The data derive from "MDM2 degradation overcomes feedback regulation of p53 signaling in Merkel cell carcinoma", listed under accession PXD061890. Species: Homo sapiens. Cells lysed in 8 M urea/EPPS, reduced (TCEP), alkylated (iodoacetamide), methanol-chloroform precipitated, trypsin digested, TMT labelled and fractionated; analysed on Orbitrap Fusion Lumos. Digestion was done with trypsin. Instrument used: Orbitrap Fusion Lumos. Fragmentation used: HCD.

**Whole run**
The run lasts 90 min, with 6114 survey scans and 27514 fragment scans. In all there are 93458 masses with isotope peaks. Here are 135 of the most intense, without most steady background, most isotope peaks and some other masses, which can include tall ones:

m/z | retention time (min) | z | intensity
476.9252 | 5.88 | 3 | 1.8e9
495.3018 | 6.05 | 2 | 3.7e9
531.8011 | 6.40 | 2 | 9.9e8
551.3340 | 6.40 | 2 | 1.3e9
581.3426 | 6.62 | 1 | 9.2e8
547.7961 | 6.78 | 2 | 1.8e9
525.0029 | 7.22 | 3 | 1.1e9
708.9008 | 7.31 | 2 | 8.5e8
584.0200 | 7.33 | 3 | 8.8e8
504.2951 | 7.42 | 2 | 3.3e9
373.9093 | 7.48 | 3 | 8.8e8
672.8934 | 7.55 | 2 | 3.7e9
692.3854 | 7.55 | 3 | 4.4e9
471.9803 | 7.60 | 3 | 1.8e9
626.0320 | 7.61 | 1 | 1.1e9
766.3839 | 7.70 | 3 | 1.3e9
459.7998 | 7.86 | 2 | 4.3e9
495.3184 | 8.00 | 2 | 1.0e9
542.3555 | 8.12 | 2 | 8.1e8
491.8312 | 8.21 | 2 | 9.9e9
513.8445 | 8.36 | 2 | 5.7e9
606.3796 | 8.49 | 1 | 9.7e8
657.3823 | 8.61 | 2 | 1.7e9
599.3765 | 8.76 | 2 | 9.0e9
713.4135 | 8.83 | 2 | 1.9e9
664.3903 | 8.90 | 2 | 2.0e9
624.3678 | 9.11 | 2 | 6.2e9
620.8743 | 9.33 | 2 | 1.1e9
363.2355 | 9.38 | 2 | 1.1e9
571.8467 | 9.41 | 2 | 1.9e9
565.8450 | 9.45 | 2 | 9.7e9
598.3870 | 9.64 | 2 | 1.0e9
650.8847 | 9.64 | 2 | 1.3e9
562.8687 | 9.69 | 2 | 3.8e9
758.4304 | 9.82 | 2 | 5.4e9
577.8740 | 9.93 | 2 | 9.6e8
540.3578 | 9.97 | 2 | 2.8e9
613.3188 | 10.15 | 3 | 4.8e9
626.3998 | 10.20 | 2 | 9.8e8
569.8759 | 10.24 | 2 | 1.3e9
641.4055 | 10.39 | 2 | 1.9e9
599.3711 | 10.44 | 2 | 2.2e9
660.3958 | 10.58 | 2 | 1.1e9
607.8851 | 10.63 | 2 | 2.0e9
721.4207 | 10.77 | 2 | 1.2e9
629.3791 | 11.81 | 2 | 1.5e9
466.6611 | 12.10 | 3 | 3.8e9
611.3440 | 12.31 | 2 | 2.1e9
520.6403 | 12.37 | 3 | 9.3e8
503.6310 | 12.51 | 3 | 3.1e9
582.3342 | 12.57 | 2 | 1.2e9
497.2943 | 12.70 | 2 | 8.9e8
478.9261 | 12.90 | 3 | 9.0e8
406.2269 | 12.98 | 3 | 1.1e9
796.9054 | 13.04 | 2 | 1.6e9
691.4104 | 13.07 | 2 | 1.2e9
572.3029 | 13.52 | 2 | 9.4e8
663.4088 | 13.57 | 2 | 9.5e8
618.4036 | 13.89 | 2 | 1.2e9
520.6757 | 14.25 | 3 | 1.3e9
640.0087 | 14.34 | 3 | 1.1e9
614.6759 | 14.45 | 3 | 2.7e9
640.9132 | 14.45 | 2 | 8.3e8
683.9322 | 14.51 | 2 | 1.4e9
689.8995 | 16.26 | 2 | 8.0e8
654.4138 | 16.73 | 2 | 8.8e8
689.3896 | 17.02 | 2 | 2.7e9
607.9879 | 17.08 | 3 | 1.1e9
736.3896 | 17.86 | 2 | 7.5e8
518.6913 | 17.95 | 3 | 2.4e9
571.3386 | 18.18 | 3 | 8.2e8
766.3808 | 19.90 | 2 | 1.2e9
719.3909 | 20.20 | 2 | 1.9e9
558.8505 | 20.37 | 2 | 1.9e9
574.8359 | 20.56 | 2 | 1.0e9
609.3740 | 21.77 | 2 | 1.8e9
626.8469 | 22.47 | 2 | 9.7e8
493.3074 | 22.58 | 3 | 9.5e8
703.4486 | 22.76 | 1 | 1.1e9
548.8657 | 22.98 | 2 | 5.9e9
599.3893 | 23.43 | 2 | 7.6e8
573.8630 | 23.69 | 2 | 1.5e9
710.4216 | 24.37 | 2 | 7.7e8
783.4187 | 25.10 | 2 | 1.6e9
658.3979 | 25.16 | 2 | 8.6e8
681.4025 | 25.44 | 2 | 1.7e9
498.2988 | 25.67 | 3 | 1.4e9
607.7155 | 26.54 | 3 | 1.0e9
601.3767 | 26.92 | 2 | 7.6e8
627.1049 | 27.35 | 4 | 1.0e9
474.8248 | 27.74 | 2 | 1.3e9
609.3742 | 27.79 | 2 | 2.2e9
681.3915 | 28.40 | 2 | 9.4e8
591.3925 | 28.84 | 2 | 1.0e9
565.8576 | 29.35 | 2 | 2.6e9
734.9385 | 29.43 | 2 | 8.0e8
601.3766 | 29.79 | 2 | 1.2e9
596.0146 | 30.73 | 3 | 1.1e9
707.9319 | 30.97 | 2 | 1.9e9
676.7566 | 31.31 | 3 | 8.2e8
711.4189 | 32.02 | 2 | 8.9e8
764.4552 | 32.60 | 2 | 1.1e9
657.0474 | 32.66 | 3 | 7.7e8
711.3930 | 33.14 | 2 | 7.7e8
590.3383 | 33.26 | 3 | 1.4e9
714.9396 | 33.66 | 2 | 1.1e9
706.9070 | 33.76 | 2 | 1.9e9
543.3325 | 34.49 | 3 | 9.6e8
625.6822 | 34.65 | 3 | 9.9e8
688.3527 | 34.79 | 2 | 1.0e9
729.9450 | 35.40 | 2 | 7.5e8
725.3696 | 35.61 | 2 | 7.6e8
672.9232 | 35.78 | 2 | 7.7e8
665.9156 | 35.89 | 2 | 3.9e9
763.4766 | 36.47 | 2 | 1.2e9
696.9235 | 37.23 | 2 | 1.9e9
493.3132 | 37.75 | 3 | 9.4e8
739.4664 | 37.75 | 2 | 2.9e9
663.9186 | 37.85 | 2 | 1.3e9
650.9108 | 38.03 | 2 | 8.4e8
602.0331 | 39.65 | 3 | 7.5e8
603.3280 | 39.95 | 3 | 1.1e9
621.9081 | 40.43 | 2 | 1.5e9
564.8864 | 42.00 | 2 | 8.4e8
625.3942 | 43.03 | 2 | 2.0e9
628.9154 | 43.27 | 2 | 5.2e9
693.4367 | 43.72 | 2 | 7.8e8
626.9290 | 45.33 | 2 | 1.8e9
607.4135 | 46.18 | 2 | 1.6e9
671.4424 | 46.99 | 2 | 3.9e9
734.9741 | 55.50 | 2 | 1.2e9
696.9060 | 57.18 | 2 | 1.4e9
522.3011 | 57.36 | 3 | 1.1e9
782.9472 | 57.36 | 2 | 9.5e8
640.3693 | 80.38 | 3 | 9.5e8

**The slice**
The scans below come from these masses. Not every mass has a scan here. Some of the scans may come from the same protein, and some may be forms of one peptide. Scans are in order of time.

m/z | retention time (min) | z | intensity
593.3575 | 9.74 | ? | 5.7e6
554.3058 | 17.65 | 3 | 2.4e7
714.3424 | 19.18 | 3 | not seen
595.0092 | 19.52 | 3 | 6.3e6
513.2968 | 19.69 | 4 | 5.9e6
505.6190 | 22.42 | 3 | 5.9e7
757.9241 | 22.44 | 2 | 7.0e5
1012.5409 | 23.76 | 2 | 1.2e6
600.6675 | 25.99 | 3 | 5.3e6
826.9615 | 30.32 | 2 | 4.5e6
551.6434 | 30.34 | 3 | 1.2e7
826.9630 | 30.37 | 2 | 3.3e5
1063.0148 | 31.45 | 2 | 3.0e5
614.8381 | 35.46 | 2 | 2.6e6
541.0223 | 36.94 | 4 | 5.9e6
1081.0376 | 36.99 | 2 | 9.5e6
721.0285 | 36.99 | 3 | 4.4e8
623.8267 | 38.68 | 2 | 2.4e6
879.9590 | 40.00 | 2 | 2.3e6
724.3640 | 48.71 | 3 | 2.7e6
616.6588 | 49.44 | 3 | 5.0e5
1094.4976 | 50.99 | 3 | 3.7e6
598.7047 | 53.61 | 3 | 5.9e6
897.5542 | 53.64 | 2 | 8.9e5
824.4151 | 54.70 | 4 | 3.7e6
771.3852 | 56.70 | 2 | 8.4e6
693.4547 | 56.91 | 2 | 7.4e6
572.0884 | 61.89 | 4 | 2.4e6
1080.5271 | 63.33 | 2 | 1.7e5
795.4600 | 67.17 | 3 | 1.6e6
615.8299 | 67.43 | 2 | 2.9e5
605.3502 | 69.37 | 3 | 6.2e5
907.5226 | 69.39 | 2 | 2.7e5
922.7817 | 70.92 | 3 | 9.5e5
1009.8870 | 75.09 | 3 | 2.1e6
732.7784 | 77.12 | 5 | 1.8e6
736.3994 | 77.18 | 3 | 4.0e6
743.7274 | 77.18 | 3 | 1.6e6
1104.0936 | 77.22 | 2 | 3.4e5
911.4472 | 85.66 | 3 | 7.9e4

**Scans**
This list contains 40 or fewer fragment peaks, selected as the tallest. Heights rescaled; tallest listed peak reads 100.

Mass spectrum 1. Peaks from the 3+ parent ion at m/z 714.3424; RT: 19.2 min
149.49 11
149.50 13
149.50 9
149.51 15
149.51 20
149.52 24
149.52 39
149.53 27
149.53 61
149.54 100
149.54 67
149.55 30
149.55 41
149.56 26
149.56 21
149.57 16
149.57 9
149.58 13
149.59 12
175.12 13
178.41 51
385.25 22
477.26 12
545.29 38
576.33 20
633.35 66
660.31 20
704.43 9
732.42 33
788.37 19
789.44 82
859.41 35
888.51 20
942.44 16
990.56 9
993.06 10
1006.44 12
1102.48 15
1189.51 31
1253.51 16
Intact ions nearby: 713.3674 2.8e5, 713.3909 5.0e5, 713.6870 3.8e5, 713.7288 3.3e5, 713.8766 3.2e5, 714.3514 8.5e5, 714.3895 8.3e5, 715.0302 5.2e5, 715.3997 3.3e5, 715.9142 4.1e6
Candidates:
  [TMTpro]-DGVGVGVSC[Carbamidomethyl]M[Oxidation]AQDC[Carbamidomethyl]PLR [0.99]
Source protein: E3 ubiquitin-protein ligase ARIH2 (ARIH2, O95376)
Peak annotations:
| m/z | ion |
|---|---|
| 175.12 | y1 |
| 385.25 | y3 |
| 477.26 | b2 |
| 545.29 | y4 |
| 576.33 | b3 |
| 633.35 | b4 |
| 660.31 | y5 |
| 704.43 | a5 |
| 732.42 | b5 |
| 788.37 | y6 |
| 789.44 | b6 |
| 859.41 | y7 |
| 888.51 | b7 |
| 942.44 | y8-CH4SO |
| 1006.44 | y8 |
| 1102.48 | y9-CH4SO |
| 1189.51 | y10-CH4SO |
| 1253.51 | y10 |

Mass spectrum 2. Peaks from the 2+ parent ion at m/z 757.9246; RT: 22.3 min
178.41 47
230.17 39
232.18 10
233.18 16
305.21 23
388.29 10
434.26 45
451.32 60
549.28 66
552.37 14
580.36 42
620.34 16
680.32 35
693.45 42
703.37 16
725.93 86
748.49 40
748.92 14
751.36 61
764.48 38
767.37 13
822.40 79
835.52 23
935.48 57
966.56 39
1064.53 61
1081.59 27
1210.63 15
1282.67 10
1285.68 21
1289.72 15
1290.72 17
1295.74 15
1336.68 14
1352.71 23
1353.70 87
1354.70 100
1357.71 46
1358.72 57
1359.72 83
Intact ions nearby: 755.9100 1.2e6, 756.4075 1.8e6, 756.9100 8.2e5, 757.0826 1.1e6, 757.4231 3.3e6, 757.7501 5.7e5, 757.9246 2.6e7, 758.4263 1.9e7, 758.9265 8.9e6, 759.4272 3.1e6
Candidates:
  [TMTpro]-EDMAALEK[TMTpro] [0.99]
Source protein: Tubulin alpha-1A chain (TUBA1A, Q71U36) (or a close relative)
Peak annotations:
| m/z | ion |
|---|---|
| 305.21 | tag ion |
| 434.26 | b1 |
| 451.32 | y1 |
| 549.28 | b2 |
| 580.36 | y2 |
| 680.32 | b3 |
| 693.45 | y3 |
| 748.92 | precursor-H2O++ |
| 751.36 | b4 |
| 764.48 | y4 |
| 822.40 | b5 |
| 835.52 | y5 |
| 935.48 | b6 |
| 966.56 | y6 |
| 1064.53 | b7 |
| 1081.59 | y7 |

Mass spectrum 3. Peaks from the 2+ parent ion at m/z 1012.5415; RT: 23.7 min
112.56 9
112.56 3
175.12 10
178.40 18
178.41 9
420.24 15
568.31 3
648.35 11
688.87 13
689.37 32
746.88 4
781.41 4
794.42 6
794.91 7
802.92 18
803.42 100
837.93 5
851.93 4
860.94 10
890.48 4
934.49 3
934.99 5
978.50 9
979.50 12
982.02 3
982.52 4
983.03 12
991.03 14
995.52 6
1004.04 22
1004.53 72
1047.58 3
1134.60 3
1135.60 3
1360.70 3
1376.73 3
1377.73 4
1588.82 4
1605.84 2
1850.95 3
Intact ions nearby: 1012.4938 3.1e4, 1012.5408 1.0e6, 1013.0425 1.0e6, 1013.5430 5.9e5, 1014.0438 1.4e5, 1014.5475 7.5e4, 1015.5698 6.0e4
Candidates:
  [TMTpro]-N[Deamidated]LDIERPTYTNLNR [0.75]
  other [0.25]
Source protein: Tubulin alpha-1A chain (TUBA1A, Q71U36) (or a close relative), if the peptide is right
Peak annotations:
| m/z | ion |
|---|---|
| 175.12 | y1 |
| 420.24 | b1 |
| 648.35 | b3 |
| 688.87 | y11++ |
| 794.42 | y13-NH3++ |
| 802.92 | y13++ |
| 890.48 | b5 |
| 978.50 | y8 |
| 1004.04 | precursor-NH3++ |
| 1134.60 | y9 |
| 1135.60 | y9 13C |
| 1376.73 | y11 |

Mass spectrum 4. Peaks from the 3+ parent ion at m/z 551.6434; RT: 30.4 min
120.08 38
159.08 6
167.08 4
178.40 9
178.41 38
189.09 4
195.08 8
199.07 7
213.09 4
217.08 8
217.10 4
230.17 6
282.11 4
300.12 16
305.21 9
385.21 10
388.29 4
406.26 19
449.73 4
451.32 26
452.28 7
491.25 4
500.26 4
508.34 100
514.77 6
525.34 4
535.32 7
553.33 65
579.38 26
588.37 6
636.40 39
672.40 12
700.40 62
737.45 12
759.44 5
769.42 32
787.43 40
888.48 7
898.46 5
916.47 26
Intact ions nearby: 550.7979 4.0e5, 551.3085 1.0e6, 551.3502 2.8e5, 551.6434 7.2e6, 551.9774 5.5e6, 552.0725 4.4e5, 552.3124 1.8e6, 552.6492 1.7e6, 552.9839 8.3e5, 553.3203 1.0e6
Candidates:
  [TMTpro]-TFFSETGAGK[TMTpro] [0.99]
Source protein: Tubulin alpha-1A chain (TUBA1A, Q71U36) (or a close relative)
Peak annotations:
| m/z | ion |
|---|---|
| 120.08 | imm. F |
| 159.08 | int. TG |
| 189.09 | int. SE-CO |
| 199.07 | int. SE-H2O |
| 217.08 | int. SE |
| 305.21 | tag ion |
| 406.26 | b1 |
| 451.32 | y1 |
| 508.34 | y2 |
| 525.34 | a2 |
| 535.32 | b2-H2O |
| 553.33 | b2 |
| 579.38 | y3 |
| 636.40 | y4 |
| 672.40 | a3 |
| 700.40 | b3 |
| 737.45 | y5 |
| 759.44 | a4 |
| 769.42 | b4-H2O |
| 787.43 | b4 |
| 888.48 | a5 |
| 898.46 | b5-H2O |
| 916.47 | b5 |

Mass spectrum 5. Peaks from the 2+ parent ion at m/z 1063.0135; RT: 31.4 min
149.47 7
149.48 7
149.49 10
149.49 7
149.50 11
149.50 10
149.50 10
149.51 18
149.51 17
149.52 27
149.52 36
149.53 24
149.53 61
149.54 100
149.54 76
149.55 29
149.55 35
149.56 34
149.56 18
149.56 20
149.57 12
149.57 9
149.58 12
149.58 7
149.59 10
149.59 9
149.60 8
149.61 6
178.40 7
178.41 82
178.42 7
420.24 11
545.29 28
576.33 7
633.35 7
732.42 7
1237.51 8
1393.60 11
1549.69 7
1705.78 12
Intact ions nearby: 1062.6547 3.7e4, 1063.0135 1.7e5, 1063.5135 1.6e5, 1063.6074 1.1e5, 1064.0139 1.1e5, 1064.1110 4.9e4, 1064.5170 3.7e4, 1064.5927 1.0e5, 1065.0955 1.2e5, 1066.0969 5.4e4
Relative to scan 1, the neutral mass is about 15.99 Da lighter. Shared peaks include scan 1's b3, b4, b5 and y4. Moved by the same mass: that scan's y10 to 1237.51.
Candidates:
  [TMTpro]-DGVGVGVSC[Carbamidomethyl]MAQDC[Carbamidomethyl]PLR [0.90]
Source protein: E3 ubiquitin-protein ligase ARIH2 (ARIH2, O95376)
Peak annotations:
| m/z | ion |
|---|---|
| 420.24 | b1 |
| 545.29 | y4 |
| 576.33 | b3 |
| 633.35 | b4 |
| 732.42 | b5 |
| 1237.51 | y10 |
| 1393.60 | y12 |
| 1549.69 | y14 |
| 1705.78 | y16 |

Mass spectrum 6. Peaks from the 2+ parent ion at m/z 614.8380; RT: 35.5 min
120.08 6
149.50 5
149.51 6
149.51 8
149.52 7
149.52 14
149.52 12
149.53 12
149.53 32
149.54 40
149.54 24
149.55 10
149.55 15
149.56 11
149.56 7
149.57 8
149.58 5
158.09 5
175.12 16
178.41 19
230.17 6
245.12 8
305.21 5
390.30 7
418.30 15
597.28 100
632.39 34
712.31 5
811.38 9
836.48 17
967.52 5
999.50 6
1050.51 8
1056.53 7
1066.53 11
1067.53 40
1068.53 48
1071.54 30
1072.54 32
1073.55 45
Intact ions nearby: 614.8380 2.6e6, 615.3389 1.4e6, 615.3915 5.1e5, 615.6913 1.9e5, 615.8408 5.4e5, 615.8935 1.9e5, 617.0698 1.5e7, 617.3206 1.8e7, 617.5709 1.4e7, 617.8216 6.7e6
Candidates:
  [TMTpro]-IVDFGMSR [0.99]
Source protein: Serine/threonine-protein kinase 17B (STK17B, O94768)
Peak annotations:
| m/z | ion |
|---|---|
| 120.08 | imm. F |
| 158.09 | y1-NH3 |
| 175.12 | y1 |
| 245.12 | y2-NH3 |
| 305.21 | tag ion |
| 390.30 | a1 |
| 418.30 | b1 |
| 597.28 | y5 |
| 632.39 | b3 |
| 712.31 | y6 |
| 811.38 | y7 |
| 836.48 | b5 |
| 967.52 | b6 |

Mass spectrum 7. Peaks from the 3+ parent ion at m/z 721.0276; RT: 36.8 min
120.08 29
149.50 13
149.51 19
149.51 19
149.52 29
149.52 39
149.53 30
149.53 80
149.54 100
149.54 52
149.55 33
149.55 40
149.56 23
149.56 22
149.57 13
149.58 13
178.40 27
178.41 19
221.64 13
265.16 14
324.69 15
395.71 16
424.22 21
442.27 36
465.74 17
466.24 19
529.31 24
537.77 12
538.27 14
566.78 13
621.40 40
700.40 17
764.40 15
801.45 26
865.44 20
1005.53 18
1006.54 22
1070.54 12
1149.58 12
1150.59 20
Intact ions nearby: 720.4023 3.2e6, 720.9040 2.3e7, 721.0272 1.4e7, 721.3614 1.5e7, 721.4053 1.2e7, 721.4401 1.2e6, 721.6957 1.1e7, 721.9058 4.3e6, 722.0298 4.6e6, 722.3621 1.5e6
Candidates:
  [TMTpro]-HSFGGGTGSGFTSLLM[Oxidation]ER [0.85]
  other [0.15]
Source protein: Tubulin alpha-1A chain (TUBA1A, Q71U36) (or a close relative)
Peak annotations:
| m/z | ion |
|---|---|
| 120.08 | imm. F |
| 221.64 | b1++ |
| 265.16 | b2++ |
| 395.71 | b5++ |
| 424.22 | b6++ |
| 442.27 | b1 |
| 465.74 | b7-H2O++ |
| 466.24 | b7-H2O++ 13C |
| 529.31 | b2 |
| 537.77 | b9-H2O++ |
| 538.27 | b9-H2O++ 13C |
| 700.40 | y6-CH4SO |
| 764.40 | y6 |
| 801.45 | y7-CH4SO |
| 865.44 | y7 |
| 1005.53 | y9-CH4SO |
| 1006.54 | y9-CH4SO 13C |
| 1149.58 | y11-CH4SO |

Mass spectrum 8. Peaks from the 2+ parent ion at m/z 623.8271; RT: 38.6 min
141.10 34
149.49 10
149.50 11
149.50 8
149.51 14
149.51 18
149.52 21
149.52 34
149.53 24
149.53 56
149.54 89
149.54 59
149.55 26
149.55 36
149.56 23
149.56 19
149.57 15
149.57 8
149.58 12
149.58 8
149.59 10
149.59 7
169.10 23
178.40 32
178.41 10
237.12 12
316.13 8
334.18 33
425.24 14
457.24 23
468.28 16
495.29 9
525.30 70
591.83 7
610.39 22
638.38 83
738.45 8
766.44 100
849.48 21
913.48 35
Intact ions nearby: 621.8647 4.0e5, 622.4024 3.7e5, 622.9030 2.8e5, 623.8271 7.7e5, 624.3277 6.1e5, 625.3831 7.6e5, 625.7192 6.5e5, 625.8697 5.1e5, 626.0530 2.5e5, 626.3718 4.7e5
Candidates:
  [TMTpro]-YGIQM[Oxidation]PAF [0.99]
Source protein: Ras GTPase-activating-like protein IQGAP1 (IQGAP1, P46940)
Peak annotations:
| m/z | ion |
|---|---|
| 237.12 | y2 |
| 316.13 | int. M[Oxidation]PA |
| 334.18 | y3 |
| 468.28 | b1 |
| 525.30 | b2 |
| 591.83 | precursor-CH4SO++ |
| 610.39 | a3 |
| 638.38 | b3 |
| 738.45 | a4 |
| 766.44 | b4 |
| 849.48 | b5-CH4SO |
| 913.48 | b5 |

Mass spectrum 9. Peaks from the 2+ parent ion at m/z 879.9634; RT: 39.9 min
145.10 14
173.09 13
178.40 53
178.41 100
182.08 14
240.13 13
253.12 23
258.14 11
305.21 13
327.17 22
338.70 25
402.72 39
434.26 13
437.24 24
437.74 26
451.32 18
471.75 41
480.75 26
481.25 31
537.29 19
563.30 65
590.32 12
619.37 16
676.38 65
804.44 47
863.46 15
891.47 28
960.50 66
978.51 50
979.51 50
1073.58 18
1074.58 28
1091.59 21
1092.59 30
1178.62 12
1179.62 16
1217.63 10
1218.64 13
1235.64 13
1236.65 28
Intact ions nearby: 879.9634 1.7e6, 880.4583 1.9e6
Candidates:
  [TMTpro]-EEIQSSISGVTAAY [0.90]
Source protein: Ras GTPase-activating-like protein IQGAP1 (IQGAP1, P46940)
Peak annotations:
| m/z | ion |
|---|---|
| 145.10 | int. TA-CO |
| 173.09 | int. TA |
| 182.08 | y1 |
| 240.13 | int. ISG-H2O |
| 253.12 | y2 |
| 258.14 | int. ISG |
| 305.21 | tag ion |
| 434.26 | b1 |
| 563.30 | b2 |
| 676.38 | b3 |
| 804.44 | b4 |
| 891.47 | b5 |
| 960.50 | b6-H2O |
| 978.51 | b6 |
| 979.51 | b6 13C |
| 1073.58 | b7-H2O |
| 1091.59 | b7 |
| 1178.62 | b8 |
| 1179.62 | b8 13C |
| 1217.63 | b9-H2O |
| 1218.64 | b9-H2O 13C |
| 1235.64 | b9 |

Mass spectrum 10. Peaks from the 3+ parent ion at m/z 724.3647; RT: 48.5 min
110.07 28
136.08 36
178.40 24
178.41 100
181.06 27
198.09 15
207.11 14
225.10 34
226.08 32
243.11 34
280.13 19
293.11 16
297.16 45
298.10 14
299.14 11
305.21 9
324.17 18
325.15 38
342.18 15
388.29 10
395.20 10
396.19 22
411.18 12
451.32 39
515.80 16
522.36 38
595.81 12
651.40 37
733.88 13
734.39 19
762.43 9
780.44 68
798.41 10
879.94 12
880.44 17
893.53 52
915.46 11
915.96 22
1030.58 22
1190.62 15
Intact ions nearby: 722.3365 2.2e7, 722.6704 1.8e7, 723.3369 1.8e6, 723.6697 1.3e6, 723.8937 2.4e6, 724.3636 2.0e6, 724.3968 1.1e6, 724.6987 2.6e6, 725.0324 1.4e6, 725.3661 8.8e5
Candidates:
  QNVAYEYLC[Carbamidomethyl]HLEEAK[TMTpro] [0.99]
Source protein: Ras GTPase-activating-like protein IQGAP1 (IQGAP1, P46940)
Peak annotations:
| m/z | ion |
|---|---|
| 110.07 | imm. H |
| 136.08 | imm. Y |
| 225.10 | b2-H2O |
| 226.08 | b2-NH3 |
| 243.11 | b2 |
| 293.11 | int. YE |
| 298.10 | int. C[Carbamidomethyl]H |
| 305.21 | tag ion |
| 324.17 | b3-H2O |
| 325.15 | b3-NH3 |
| 342.18 | b3 |
| 395.20 | b4-H2O |
| 396.19 | b4-NH3 |
| 411.18 | int. LC[Carbamidomethyl]H |
| 451.32 | y1 |
| 515.80 | y6++ |
| 522.36 | y2 |
| 595.81 | y7++ |
| 651.40 | y3 |
| 733.88 | y9++ |
| 734.39 | y9++ 13C |
| 762.43 | y4-H2O |
| 780.44 | y4 |
| 798.41 | y10++ |
| 879.94 | y11++ |
| 880.44 | y11++ 13C |
| 893.53 | y5 |
| 915.46 | y12++ |
| 915.96 | y12++ 13C |
| 1030.58 | y6 |
| 1190.62 | y7 |

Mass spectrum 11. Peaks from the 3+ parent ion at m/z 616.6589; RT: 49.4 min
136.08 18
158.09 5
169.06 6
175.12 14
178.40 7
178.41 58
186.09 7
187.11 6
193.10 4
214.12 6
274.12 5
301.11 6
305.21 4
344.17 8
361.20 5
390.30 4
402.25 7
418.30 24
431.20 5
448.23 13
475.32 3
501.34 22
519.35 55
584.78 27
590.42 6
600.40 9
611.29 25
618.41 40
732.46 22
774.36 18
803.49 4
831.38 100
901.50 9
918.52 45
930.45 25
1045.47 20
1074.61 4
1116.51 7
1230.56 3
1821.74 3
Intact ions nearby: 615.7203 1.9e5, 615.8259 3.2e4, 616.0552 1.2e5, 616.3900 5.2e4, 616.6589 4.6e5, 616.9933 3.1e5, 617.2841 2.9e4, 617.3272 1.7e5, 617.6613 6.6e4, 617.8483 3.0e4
Candidates:
  [TMTpro]-LTVNADVGYYSWR [0.99]
Source protein: START domain-containing protein 10 (STARD10, Q9Y365)
Peak annotations:
| m/z | ion |
|---|---|
| 136.08 | imm. Y |
| 158.09 | y1-NH3 |
| 175.12 | y1 |
| 186.09 | int. NA |
| 214.12 | int. VN |
| 274.12 | int. SW |
| 301.11 | int. NAD |
| 305.21 | tag ion |
| 344.17 | y2-NH3 |
| 361.20 | y2 |
| 390.30 | a1 |
| 418.30 | b1 |
| 431.20 | y3-NH3 |
| 448.23 | y3 |
| 501.34 | b2-H2O |
| 519.35 | b2 |
| 590.42 | a3 |
| 600.40 | b3-H2O |
| 611.29 | y4 |
| 618.41 | b3 |
| 732.46 | b4 |
| 774.36 | y5 |
| 803.49 | b5 |
| 831.38 | y6 |
| 901.50 | b6-NH3 |
| 918.52 | b6 |
| 930.45 | y7 |
| 1045.47 | y8 |
| 1074.61 | b8 |
| 1116.51 | y9 |
| 1230.56 | y10 |

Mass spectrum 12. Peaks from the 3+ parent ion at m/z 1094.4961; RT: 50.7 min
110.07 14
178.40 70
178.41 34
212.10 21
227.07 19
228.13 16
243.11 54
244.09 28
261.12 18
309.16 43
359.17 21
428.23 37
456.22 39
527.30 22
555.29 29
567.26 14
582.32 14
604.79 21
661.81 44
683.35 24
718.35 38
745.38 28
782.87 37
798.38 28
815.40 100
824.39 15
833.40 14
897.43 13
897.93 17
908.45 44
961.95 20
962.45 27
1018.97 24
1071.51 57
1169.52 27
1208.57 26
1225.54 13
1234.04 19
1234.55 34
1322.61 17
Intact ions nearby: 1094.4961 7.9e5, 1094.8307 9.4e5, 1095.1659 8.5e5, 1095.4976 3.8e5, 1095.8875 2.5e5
Candidates:
  [TMTpro]-GGYYYYHNLETQEGGWDEPPNFVQN [0.99]
Source protein: Ras GTPase-activating-like protein IQGAP1 (IQGAP1, P46940)
Peak annotations:
| m/z | ion |
|---|---|
| 110.07 | imm. H |
| 212.10 | int. PN |
| 228.13 | int. NL |
| 243.11 | y2-H2O |
| 244.09 | y2-NH3 |
| 261.12 | y2 |
| 309.16 | int. PPN |
| 359.17 | int. PNF |
| 456.22 | int. PPNF |
| 555.29 | int. PPNFV |
| 582.32 | b3 |
| 604.79 | b7++ |
| 661.81 | b8++ |
| 683.35 | int. PPNFVQ |
| 718.35 | y6 |
| 745.38 | b4 |
| 782.87 | b10++ |
| 798.38 | y7-NH3 |
| 815.40 | y7 |
| 824.39 | b11-H2O++ |
| 833.40 | b11++ |
| 897.43 | b12++ |
| 897.93 | b12++ 13C |
| 908.45 | b5 |
| 961.95 | b13++ |
| 962.45 | b13++ 13C |
| 1018.97 | b15++ |
| 1071.51 | b6 |
| 1169.52 | b17++ |
| 1208.57 | b7 |
| 1225.54 | b18-NH3++ |
| 1234.04 | b18++ |
| 1234.55 | b18++ 13C |
| 1322.61 | b8 |

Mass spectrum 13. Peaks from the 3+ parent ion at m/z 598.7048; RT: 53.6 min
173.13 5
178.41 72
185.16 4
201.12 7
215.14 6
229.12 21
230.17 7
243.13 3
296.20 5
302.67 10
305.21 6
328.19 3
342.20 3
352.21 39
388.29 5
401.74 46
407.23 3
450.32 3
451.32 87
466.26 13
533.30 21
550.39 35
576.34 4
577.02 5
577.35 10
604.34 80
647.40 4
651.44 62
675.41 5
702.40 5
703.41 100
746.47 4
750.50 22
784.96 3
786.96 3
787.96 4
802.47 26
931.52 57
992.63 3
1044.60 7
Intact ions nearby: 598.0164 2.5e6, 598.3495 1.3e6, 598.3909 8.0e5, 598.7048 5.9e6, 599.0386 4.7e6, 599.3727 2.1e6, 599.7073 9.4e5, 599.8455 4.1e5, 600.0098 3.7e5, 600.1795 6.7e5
Candidates:
  [TMTpro]-GGNAVVELVTVK[TMTpro] [0.99]
Source protein: Renin receptor (ATP6AP2, O75787)
Peak annotations:
| m/z | ion |
|---|---|
| 173.13 | int. VT-CO |
| 201.12 | int. VT |
| 215.14 | int. EL-CO |
| 229.12 | int. VE |
| 243.13 | int. EL |
| 305.21 | tag ion |
| 328.19 | int. VVE |
| 342.20 | int. VEL |
| 451.32 | y1 |
| 533.30 | b3 |
| 550.39 | y2 |
| 576.34 | a4 |
| 604.34 | b4 |
| 651.44 | y3 |
| 675.41 | a5 |
| 703.41 | b5 |
| 750.50 | y4 |
| 802.47 | b6 |
| 931.52 | b7 |
| 992.63 | y6 |
| 1044.60 | b8 |

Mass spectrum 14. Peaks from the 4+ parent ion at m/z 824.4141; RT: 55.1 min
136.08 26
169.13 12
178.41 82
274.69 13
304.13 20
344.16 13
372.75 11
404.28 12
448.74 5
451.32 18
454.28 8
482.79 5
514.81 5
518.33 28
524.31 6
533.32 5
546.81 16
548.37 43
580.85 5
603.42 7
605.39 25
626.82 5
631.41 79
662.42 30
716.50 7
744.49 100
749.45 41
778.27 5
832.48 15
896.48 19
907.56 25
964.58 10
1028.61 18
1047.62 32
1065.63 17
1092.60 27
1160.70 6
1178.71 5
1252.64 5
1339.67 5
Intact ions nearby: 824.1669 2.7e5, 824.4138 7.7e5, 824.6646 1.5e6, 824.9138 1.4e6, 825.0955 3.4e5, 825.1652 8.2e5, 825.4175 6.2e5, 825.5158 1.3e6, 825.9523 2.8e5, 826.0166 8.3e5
Candidates:
  [TMTpro]-VNLIYGTISDGC[Carbamidomethyl]TEQSC[Carbamidomethyl]PVM[Oxidation]SGGPK[TMTpro] [0.99]
Source protein: MOB kinase activator 3A (MOB3A, Q96BX8)
Peak annotations:
| m/z | ion |
|---|---|
| 136.08 | imm. Y |
| 274.69 | y2++ |
| 344.16 | int. PVM[Oxidation] |
| 404.28 | b1 |
| 448.74 | y6++ |
| 451.32 | y1 |
| 514.81 | y8-CH4SO++ |
| 518.33 | b2 |
| 546.81 | y8++ |
| 548.37 | y2 |
| 603.42 | a3 |
| 605.39 | y3 |
| 626.82 | y9++ |
| 631.41 | b3 |
| 662.42 | y4 |
| 716.50 | a4 |
| 744.49 | b4 |
| 749.45 | y5 |
| 832.48 | y6-CH4SO |
| 896.48 | y6 |
| 907.56 | b5 |
| 964.58 | b6 |
| 1028.61 | y8-CH4SO |
| 1047.62 | b7-H2O |
| 1065.63 | b7 |
| 1092.60 | y8 |
| 1160.70 | b8-H2O |
| 1178.71 | b8 |
| 1252.64 | y9 |
| 1339.67 | y10 |

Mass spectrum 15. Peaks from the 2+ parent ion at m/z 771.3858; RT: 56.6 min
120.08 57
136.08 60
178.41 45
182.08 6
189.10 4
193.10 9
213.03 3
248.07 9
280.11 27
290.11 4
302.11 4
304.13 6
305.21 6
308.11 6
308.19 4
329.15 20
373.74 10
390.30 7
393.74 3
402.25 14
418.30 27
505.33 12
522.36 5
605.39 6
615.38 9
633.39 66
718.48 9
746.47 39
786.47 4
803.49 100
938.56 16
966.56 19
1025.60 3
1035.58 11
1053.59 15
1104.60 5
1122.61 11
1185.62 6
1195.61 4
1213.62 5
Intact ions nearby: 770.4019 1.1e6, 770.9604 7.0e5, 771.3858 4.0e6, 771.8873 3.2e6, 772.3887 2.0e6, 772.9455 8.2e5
Candidates:
  [TMTpro]-ISQLGYSC[Carbamidomethyl]FY [0.99]
Source protein: Probable ATP-dependent RNA helicase DDX6 (DDX6, P26196)
Peak annotations:
| m/z | ion |
|---|---|
| 120.08 | imm. F |
| 136.08 | imm. Y |
| 182.08 | y1 |
| 248.07 | int. SC[Carbamidomethyl] |
| 280.11 | int. C[Carbamidomethyl]F-CO |
| 305.21 | tag ion |
| 308.11 | int. C[Carbamidomethyl]F |
| 329.15 | y2 |
| 390.30 | a1 |
| 418.30 | b1 |
| 505.33 | b2 |
| 605.39 | a3 |
| 615.38 | b3-H2O |
| 633.39 | b3 |
| 718.48 | a4 |
| 746.47 | b4 |
| 786.47 | b5-NH3 |
| 803.49 | b5 |
| 938.56 | a6 |
| 966.56 | b6 |
| 1025.60 | a7 |
| 1035.58 | b7-H2O |
| 1053.59 | b7 |
| 1185.62 | a8 |
| 1195.61 | b8-H2O |
| 1213.62 | b8 |

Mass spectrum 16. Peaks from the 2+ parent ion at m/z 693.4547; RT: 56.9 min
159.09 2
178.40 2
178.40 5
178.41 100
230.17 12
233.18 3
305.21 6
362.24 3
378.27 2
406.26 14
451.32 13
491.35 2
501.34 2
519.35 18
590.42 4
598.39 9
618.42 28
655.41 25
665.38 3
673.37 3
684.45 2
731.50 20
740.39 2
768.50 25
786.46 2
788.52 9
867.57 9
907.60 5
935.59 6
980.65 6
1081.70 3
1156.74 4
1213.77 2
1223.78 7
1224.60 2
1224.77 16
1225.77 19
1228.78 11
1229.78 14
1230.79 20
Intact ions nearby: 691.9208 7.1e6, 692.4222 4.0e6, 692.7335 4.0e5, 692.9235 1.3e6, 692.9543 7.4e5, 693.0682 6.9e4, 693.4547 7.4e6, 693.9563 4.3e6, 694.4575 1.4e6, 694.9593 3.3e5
Candidates:
  [TMTpro]-TLVLGFK[TMTpro] [0.99]
Source protein: Solute carrier family 12 member 2 (SLC12A2, P55011)
Peak annotations:
| m/z | ion |
|---|---|
| 305.21 | tag ion |
| 378.27 | a1 |
| 406.26 | b1 |
| 451.32 | y1 |
| 491.35 | a2 |
| 501.34 | b2-H2O |
| 519.35 | b2 |
| 590.42 | a3 |
| 598.39 | y2 |
| 618.42 | b3 |
| 655.41 | y3 |
| 684.45 | precursor-H2O++ |
| 731.50 | b4 |
| 768.50 | y4 |
| 788.52 | b5 |
| 867.57 | y5 |
| 907.60 | a6 |
| 935.59 | b6 |
| 980.65 | y6 |

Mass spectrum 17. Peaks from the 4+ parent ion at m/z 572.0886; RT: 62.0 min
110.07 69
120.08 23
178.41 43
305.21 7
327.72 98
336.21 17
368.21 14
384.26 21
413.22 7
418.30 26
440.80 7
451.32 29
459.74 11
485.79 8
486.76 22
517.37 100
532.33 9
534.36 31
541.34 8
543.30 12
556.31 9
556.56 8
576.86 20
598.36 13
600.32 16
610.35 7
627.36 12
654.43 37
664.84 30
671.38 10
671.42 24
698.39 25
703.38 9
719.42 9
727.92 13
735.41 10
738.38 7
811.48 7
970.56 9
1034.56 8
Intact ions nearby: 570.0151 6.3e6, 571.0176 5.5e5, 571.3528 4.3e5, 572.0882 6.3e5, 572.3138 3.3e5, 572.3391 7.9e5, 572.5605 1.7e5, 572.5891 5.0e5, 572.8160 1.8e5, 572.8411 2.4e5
Candidates:
  [TMTpro]-IVHILSNAVGEIHM[Oxidation]K[TMTpro] [0.99]
Source protein: Amyloid-beta A4 precursor protein-binding family A member 1 (APBA1, Q02410)
Peak annotations:
| m/z | ion |
|---|---|
| 110.07 | imm. H |
| 305.21 | tag ion |
| 327.72 | b3++ |
| 336.21 | y3-CH4SO++ |
| 368.21 | y3++ |
| 384.26 | b4++ |
| 418.30 | b1 |
| 440.80 | b5++ |
| 451.32 | y1 |
| 517.37 | b2 |
| 532.33 | b7-H2O++ |
| 534.36 | y2-CH4SO |
| 541.34 | b7++ |
| 576.86 | b8++ |
| 598.36 | y2 |
| 654.43 | b3 |
| 671.38 | y10-CH4SO++ |
| 671.42 | y3-CH4SO |
| 703.38 | y10++ |
| 719.42 | b11++ |
| 735.41 | y3 |
| 970.56 | y6-CH4SO |
| 1034.56 | y6 |

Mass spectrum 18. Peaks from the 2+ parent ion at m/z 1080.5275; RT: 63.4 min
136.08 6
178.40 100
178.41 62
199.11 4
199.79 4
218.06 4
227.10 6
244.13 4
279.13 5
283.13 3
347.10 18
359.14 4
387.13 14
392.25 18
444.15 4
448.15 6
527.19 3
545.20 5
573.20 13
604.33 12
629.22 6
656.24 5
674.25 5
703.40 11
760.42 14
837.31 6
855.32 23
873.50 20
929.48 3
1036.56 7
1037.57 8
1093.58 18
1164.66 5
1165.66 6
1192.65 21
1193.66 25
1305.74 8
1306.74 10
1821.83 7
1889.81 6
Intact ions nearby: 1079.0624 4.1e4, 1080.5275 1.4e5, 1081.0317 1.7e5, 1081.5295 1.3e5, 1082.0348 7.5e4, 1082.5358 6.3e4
Candidates:
  [TMTpro]-SPDVGLYGVIPEC[Carbamidomethyl]GETY [0.99]
Source protein: Ras GTPase-activating-like protein IQGAP1 (IQGAP1, P46940)
Peak annotations:
| m/z | ion |
|---|---|
| 136.08 | imm. Y |
| 283.13 | y2 |
| 347.10 | int. EC[Carbamidomethyl]G |
| 387.13 | int. PEC[Carbamidomethyl] |
| 392.25 | b1 |
| 444.15 | int. PEC[Carbamidomethyl]G |
| 448.15 | int. C[Carbamidomethyl]GET |
| 573.20 | int. PEC[Carbamidomethyl]GE |
| 604.33 | b3 |
| 629.22 | y5 |
| 674.25 | int. PEC[Carbamidomethyl]GET |
| 703.40 | b4 |
| 760.42 | b5 |
| 837.31 | y7-H2O |
| 855.32 | y7 |
| 873.50 | b6 |
| 1036.56 | b7 |
| 1037.57 | b7 13C |
| 1093.58 | b8 |
| 1164.66 | a9 |
| 1165.66 | a9 13C |
| 1192.65 | b9 |
| 1193.66 | b9 13C |
| 1305.74 | b10 |
| 1306.74 | b10 13C |

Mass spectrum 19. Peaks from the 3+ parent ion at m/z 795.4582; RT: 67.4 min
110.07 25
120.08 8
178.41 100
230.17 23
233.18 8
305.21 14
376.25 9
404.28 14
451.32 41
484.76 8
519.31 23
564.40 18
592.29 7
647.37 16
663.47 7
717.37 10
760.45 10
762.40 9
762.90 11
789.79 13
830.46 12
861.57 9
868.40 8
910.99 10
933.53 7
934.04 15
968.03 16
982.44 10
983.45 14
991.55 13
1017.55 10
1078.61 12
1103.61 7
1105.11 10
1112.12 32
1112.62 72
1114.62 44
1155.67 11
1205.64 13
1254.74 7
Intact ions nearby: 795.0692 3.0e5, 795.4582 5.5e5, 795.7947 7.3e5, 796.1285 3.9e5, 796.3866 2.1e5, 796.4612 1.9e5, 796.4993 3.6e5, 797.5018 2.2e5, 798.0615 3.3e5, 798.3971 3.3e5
Candidates: no reliable match

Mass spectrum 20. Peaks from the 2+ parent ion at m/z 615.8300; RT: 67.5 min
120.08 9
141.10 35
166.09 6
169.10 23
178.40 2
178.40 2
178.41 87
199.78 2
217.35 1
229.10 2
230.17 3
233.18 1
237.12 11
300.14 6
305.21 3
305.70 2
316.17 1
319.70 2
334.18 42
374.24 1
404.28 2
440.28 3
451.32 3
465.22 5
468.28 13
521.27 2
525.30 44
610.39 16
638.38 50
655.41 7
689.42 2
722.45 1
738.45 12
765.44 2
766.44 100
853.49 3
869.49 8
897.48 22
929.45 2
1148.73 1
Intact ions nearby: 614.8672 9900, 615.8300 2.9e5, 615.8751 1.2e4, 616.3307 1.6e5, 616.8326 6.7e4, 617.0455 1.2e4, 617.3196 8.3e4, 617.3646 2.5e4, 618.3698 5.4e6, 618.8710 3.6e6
Relative to scan 8, the neutral mass is about 15.99 Da lighter. Shared peaks include scan 8's b1, b2, b3, b4, y2 and y3. Shifted by that mass: scan 8's b5 to 897.48.
Candidates:
  [TMTpro]-YGIQMPAF [0.99]
Source protein: Ras GTPase-activating-like protein IQGAP1 (IQGAP1, P46940)
Peak annotations:
| m/z | ion |
|---|---|
| 120.08 | imm. F |
| 141.10 | int. PA-CO |
| 166.09 | y1 |
| 169.10 | int. PA |
| 229.10 | int. MP |
| 237.12 | y2 |
| 300.14 | int. MPA |
| 305.21 | tag ion |
| 316.17 | y3-H2O |
| 334.18 | y3 |
| 440.28 | a1 |
| 465.22 | y4 |
| 468.28 | b1 |
| 525.30 | b2 |
| 610.39 | a3 |
| 638.38 | b3 |
| 738.45 | a4 |
| 766.44 | b4 |
| 869.49 | a5 |
| 897.48 | b5 |

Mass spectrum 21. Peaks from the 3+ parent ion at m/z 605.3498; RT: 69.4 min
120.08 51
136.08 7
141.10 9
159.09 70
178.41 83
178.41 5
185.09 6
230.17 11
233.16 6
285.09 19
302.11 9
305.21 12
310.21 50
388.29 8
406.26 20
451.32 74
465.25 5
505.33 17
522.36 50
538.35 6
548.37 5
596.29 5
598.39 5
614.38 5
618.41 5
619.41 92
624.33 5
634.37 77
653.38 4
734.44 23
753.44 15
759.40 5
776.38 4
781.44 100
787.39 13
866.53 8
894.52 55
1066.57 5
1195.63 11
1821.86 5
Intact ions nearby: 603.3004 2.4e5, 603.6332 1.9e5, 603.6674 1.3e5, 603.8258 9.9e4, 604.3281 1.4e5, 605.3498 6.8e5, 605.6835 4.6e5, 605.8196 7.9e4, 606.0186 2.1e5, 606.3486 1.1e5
Candidates:
  [TMTpro]-TVEFLWDPAK[TMTpro] [0.99]
Source protein: Alpha-globin transcription factor CP2 (TFCP2, Q12800)
Peak annotations:
| m/z | ion |
|---|---|
| 120.08 | imm. F |
| 159.09 | imm. W |
| 302.11 | int. WD |
| 305.21 | tag ion |
| 310.21 | y3++ |
| 406.26 | b1 |
| 451.32 | y1 |
| 505.33 | b2 |
| 522.36 | y2 |
| 619.41 | y3 |
| 634.37 | b3 |
| 734.44 | y4 |
| 753.44 | a4 |
| 781.44 | b4 |
| 866.53 | a5 |
| 894.52 | b5 |
| 1195.63 | b7 |

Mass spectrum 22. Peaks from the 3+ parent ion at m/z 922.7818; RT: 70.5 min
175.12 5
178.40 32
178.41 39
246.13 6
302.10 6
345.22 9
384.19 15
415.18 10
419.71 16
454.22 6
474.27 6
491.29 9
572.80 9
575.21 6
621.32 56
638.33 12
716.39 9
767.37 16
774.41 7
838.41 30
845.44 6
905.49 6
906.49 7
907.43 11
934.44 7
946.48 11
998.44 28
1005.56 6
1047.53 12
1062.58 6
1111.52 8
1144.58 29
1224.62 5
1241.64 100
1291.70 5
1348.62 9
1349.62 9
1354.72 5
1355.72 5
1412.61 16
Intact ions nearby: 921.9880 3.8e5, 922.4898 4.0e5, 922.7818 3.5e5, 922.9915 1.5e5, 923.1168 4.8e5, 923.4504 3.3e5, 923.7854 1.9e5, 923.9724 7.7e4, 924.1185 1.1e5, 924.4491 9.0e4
Candidates:
  [TMTpro]-WM[Oxidation]EAC[Carbamidomethyl]LGEDLPPTTELEEGLR [0.99]
Source protein: Ras GTPase-activating-like protein IQGAP1 (IQGAP1, P46940)
Peak annotations:
| m/z | ion |
|---|---|
| 175.12 | y1 |
| 302.10 | int. GED |
| 345.22 | y3 |
| 415.18 | int. LGED |
| 474.27 | y4 |
| 491.29 | b1 |
| 572.80 | y10++ |
| 621.32 | y11++ |
| 638.33 | b2 |
| 716.39 | y6 |
| 767.37 | b3 |
| 774.41 | b4-CH4SO |
| 838.41 | b4 |
| 845.44 | y7 |
| 934.44 | b5-CH4SO |
| 946.48 | y8 |
| 998.44 | b5 |
| 1047.53 | y9 |
| 1111.52 | b6 |
| 1144.58 | y10 |
| 1224.62 | y11-NH3 |
| 1241.64 | y11 |
| 1348.62 | b9-CH4SO |
| 1349.62 | b9-CH4SO 13C |
| 1354.72 | y12 |
| 1355.72 | y12 13C |
| 1412.61 | b9 |

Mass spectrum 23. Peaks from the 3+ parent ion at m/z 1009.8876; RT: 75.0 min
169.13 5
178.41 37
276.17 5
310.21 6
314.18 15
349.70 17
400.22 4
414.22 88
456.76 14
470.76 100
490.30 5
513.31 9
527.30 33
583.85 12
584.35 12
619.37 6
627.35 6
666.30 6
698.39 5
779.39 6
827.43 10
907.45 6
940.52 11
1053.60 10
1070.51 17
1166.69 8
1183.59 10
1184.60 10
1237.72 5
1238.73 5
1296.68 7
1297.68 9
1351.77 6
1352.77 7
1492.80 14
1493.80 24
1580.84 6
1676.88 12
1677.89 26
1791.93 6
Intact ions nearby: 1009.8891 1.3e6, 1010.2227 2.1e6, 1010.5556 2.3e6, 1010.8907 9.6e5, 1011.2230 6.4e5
Candidates:
  [TMTpro]-ANHAELILANPSPVLIYQISSSETR [0.99]
Source protein: Squalene monooxygenase (SQLE, Q14534)
Peak annotations:
| m/z | ion |
|---|---|
| 276.17 | y2 |
| 310.21 | int. PVL |
| 314.18 | b3++ |
| 349.70 | b4++ |
| 414.22 | b5++ |
| 470.76 | b6++ |
| 490.30 | b2 |
| 527.30 | b7++ |
| 583.85 | b8++ |
| 584.35 | b8++ 13C |
| 619.37 | b9++ |
| 627.35 | b3 |
| 666.30 | y6 |
| 698.39 | b4 |
| 779.39 | y7 |
| 827.43 | b5 |
| 907.45 | y8 |
| 940.52 | b6 |
| 1053.60 | b7 |
| 1070.51 | y9 |
| 1166.69 | b8 |
| 1183.59 | y10 |
| 1184.60 | y10 13C |
| 1237.72 | b9 |
| 1238.73 | b9 13C |
| 1296.68 | y11 |
| 1297.68 | y11 13C |
| 1351.77 | b10 |
| 1352.77 | b10 13C |
| 1492.80 | y13 |
| 1493.80 | y13 13C |
| 1676.88 | y15 |

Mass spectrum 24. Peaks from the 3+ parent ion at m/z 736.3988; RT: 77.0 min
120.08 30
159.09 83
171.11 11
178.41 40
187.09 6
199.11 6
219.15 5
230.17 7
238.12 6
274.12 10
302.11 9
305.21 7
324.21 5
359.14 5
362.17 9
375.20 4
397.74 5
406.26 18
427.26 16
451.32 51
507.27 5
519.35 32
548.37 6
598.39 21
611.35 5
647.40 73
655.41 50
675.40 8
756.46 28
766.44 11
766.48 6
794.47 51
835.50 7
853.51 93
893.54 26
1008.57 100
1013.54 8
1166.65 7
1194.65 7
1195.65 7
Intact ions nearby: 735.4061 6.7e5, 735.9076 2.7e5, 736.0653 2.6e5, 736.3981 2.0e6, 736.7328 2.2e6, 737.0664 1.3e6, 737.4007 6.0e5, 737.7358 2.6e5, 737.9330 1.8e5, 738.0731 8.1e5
Candidates:
  [TMTpro]-TIQFVDWC[Carbamidomethyl]PTGFK[TMTpro] [0.99]
Source protein: Tubulin alpha-1A chain (TUBA1A, Q71U36) (or a close relative)
Peak annotations:
| m/z | ion |
|---|---|
| 120.08 | imm. F |
| 159.09 | imm. W |
| 171.11 | int. PT-CO |
| 199.11 | int. PT |
| 274.12 | int. DW-CO |
| 302.11 | int. DW |
| 305.21 | tag ion |
| 359.14 | int. C[Carbamidomethyl]PT |
| 362.17 | int. FVD |
| 375.20 | int. QFV |
| 406.26 | b1 |
| 427.26 | y5++ |
| 451.32 | y1 |
| 507.27 | y6++ |
| 519.35 | b2 |
| 598.39 | y2 |
| 647.40 | b3 |
| 655.41 | y3 |
| 756.46 | y4 |
| 766.48 | a4 |
| 794.47 | b4 |
| 835.50 | y5-H2O |
| 853.51 | y5 |
| 893.54 | b5 |
| 1008.57 | b6 |
| 1013.54 | y6 |
| 1166.65 | a7 |
| 1194.65 | b7 |
| 1195.65 | b7 13C |

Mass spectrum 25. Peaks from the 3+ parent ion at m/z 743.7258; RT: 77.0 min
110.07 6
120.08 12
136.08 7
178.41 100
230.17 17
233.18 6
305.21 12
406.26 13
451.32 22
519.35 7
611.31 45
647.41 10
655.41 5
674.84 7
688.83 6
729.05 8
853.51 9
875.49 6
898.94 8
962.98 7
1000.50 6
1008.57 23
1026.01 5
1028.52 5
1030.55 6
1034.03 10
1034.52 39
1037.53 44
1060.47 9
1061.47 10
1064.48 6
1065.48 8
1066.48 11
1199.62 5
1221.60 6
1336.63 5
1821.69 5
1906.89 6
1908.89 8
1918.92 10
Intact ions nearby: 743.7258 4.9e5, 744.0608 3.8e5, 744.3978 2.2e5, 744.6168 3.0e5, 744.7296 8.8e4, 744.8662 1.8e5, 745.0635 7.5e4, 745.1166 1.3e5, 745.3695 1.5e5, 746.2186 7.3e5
Candidates: unknown

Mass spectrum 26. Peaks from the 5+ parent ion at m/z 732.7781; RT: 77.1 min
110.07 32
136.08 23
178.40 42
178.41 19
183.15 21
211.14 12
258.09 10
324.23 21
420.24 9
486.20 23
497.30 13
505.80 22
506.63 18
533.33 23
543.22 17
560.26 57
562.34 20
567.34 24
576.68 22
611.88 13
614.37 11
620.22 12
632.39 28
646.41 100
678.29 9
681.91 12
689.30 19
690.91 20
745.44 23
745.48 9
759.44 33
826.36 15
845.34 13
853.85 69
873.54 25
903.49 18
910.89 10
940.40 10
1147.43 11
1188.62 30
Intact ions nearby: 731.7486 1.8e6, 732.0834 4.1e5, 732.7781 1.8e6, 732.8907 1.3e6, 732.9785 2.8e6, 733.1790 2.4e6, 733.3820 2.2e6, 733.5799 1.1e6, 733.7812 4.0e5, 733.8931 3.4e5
Candidates:
  [TMTpro]-DLVLQHLVTGHPLLIPYDEDFNHEPC[Carbamidomethyl]QR [0.99]
Source protein: Actin maturation protease (ACTMAP, Q5BKX5)
Peak annotations:
| m/z | ion |
|---|---|
| 110.07 | imm. H |
| 136.08 | imm. Y |
| 183.15 | int. PL-CO |
| 211.14 | int. PL |
| 258.09 | int. PC[Carbamidomethyl] |
| 324.23 | int. PLL |
| 420.24 | b1 |
| 505.80 | b6++ |
| 506.63 | b11+++ |
| 533.33 | b2 |
| 560.26 | y4 |
| 562.34 | b7++ |
| 576.68 | b13+++ |
| 611.88 | b8++ |
| 614.37 | b14+++ |
| 620.22 | int. PYDED |
| 632.39 | b3 |
| 681.91 | b10-H2O++ |
| 689.30 | y5 |
| 690.91 | b10++ |
| 745.48 | b4 |
| 759.44 | b11++ |
| 826.36 | y6 |
| 845.34 | y13-NH3++ |
| 853.85 | y13++ |
| 873.54 | b5 |
| 940.40 | y7 |

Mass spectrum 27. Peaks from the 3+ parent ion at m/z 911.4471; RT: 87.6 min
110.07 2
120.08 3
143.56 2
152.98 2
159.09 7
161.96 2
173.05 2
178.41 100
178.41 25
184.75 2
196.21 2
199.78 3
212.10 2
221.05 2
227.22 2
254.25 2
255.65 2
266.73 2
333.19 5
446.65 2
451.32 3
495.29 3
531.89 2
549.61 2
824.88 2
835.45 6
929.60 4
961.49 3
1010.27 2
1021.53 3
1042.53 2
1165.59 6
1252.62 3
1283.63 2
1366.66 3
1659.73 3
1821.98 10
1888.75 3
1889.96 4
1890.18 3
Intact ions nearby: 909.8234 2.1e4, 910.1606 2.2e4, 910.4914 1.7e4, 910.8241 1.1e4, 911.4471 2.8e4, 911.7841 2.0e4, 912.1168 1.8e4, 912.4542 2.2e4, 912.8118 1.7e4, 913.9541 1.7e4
Candidates: unknown

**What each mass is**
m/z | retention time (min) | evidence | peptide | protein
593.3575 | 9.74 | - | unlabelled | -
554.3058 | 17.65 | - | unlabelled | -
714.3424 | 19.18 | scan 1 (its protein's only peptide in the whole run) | [TMTpro]-DGVGVGVSC[Carbamidomethyl]M[Oxidation]AQDC[Carbamidomethyl]PLR | ARIH2 (rests on one peptide)
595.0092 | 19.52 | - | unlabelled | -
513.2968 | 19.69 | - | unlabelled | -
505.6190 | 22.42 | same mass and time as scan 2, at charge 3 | [TMTpro]-EDMAALEK[TMTpro] | TUBA1A (or a close relative)
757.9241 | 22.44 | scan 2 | [TMTpro]-EDMAALEK[TMTpro] | TUBA1A (or a close relative)
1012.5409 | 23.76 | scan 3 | [TMTpro]-N[Deamidated]LDIERPTYTNLNR (uncertain) | TUBA1A (or a close relative), if the peptide is right
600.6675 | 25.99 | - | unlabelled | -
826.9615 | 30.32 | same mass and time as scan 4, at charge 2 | [TMTpro]-TFFSETGAGK[TMTpro] | TUBA1A (or a close relative)
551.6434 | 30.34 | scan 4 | [TMTpro]-TFFSETGAGK[TMTpro] | TUBA1A (or a close relative)
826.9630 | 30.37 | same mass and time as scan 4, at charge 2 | [TMTpro]-TFFSETGAGK[TMTpro] | TUBA1A (or a close relative)
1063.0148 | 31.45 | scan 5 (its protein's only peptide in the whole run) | [TMTpro]-DGVGVGVSC[Carbamidomethyl]MAQDC[Carbamidomethyl]PLR | ARIH2 (rests on one peptide)
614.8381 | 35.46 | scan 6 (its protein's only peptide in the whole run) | [TMTpro]-IVDFGMSR | STK17B (rests on one peptide)
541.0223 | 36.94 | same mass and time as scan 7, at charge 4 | [TMTpro]-HSFGGGTGSGFTSLLM[Oxidation]ER | TUBA1A (or a close relative)
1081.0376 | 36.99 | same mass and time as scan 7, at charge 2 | [TMTpro]-HSFGGGTGSGFTSLLM[Oxidation]ER | TUBA1A (or a close relative)
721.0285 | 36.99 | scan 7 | [TMTpro]-HSFGGGTGSGFTSLLM[Oxidation]ER | TUBA1A (or a close relative)
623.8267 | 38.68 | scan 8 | [TMTpro]-YGIQM[Oxidation]PAF | IQGAP1
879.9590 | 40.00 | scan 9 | [TMTpro]-EEIQSSISGVTAAY | IQGAP1
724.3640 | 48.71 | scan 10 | QNVAYEYLC[Carbamidomethyl]HLEEAK[TMTpro] | IQGAP1
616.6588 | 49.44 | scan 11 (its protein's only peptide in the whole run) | [TMTpro]-LTVNADVGYYSWR | STARD10 (rests on one peptide)
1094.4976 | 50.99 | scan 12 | [TMTpro]-GGYYYYHNLETQEGGWDEPPNFVQN | IQGAP1
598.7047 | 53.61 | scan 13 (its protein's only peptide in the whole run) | [TMTpro]-GGNAVVELVTVK[TMTpro] | ATP6AP2 (rests on one peptide)
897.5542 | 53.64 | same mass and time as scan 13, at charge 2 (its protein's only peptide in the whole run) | [TMTpro]-GGNAVVELVTVK[TMTpro] | ATP6AP2 (rests on one peptide)
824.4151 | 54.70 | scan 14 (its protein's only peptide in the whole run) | [TMTpro]-VNLIYGTISDGC[Carbamidomethyl]TEQSC[Carbamidomethyl]PVM[Oxidation]SGGPK[TMTpro] | MOB3A (rests on one peptide)
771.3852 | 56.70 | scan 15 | [TMTpro]-ISQLGYSC[Carbamidomethyl]FY | DDX6
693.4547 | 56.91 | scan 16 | [TMTpro]-TLVLGFK[TMTpro] | SLC12A2
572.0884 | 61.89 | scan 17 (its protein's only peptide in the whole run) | [TMTpro]-IVHILSNAVGEIHM[Oxidation]K[TMTpro] | APBA1 (rests on one peptide)
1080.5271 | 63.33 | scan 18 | [TMTpro]-SPDVGLYGVIPEC[Carbamidomethyl]GETY | IQGAP1
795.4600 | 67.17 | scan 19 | unlabelled | -
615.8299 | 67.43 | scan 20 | [TMTpro]-YGIQMPAF | IQGAP1
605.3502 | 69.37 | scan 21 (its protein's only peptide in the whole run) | [TMTpro]-TVEFLWDPAK[TMTpro] | TFCP2 (rests on one peptide)
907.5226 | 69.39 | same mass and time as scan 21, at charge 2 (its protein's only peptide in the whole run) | [TMTpro]-TVEFLWDPAK[TMTpro] | TFCP2 (rests on one peptide)
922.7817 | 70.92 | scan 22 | [TMTpro]-WM[Oxidation]EAC[Carbamidomethyl]LGEDLPPTTELEEGLR | IQGAP1
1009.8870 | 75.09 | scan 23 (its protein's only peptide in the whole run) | [TMTpro]-ANHAELILANPSPVLIYQISSSETR | SQLE (rests on one peptide)
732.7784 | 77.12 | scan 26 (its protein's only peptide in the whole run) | [TMTpro]-DLVLQHLVTGHPLLIPYDEDFNHEPC[Carbamidomethyl]QR | ACTMAP (rests on one peptide)
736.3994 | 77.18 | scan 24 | [TMTpro]-TIQFVDWC[Carbamidomethyl]PTGFK[TMTpro] | TUBA1A (or a close relative)
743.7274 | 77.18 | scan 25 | unlabelled | -
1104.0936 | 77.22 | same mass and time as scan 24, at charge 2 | [TMTpro]-TIQFVDWC[Carbamidomethyl]PTGFK[TMTpro] | TUBA1A (or a close relative)
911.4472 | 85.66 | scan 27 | unlabelled | -

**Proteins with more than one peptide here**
- Scans 2, 4, 7 and 24: 4 peptides of Tubulin alpha-1A chain (TUBA1A, Q71U36). These scans cover residues 51-60, 139-156, 340-352 and 423-430 of its 451 residues. Each could also come from a close relative. Scan 3 may belong here too.
- Scans 8, 9, 10, 12, 18, 20 and 22: 6 peptides of Ras GTPase-activating-like protein IQGAP1 (IQGAP1, P46940). These scans cover residues 37-51, 53-73, 192-199, 648-664, 692-716 and 723-736 of its 1657 residues.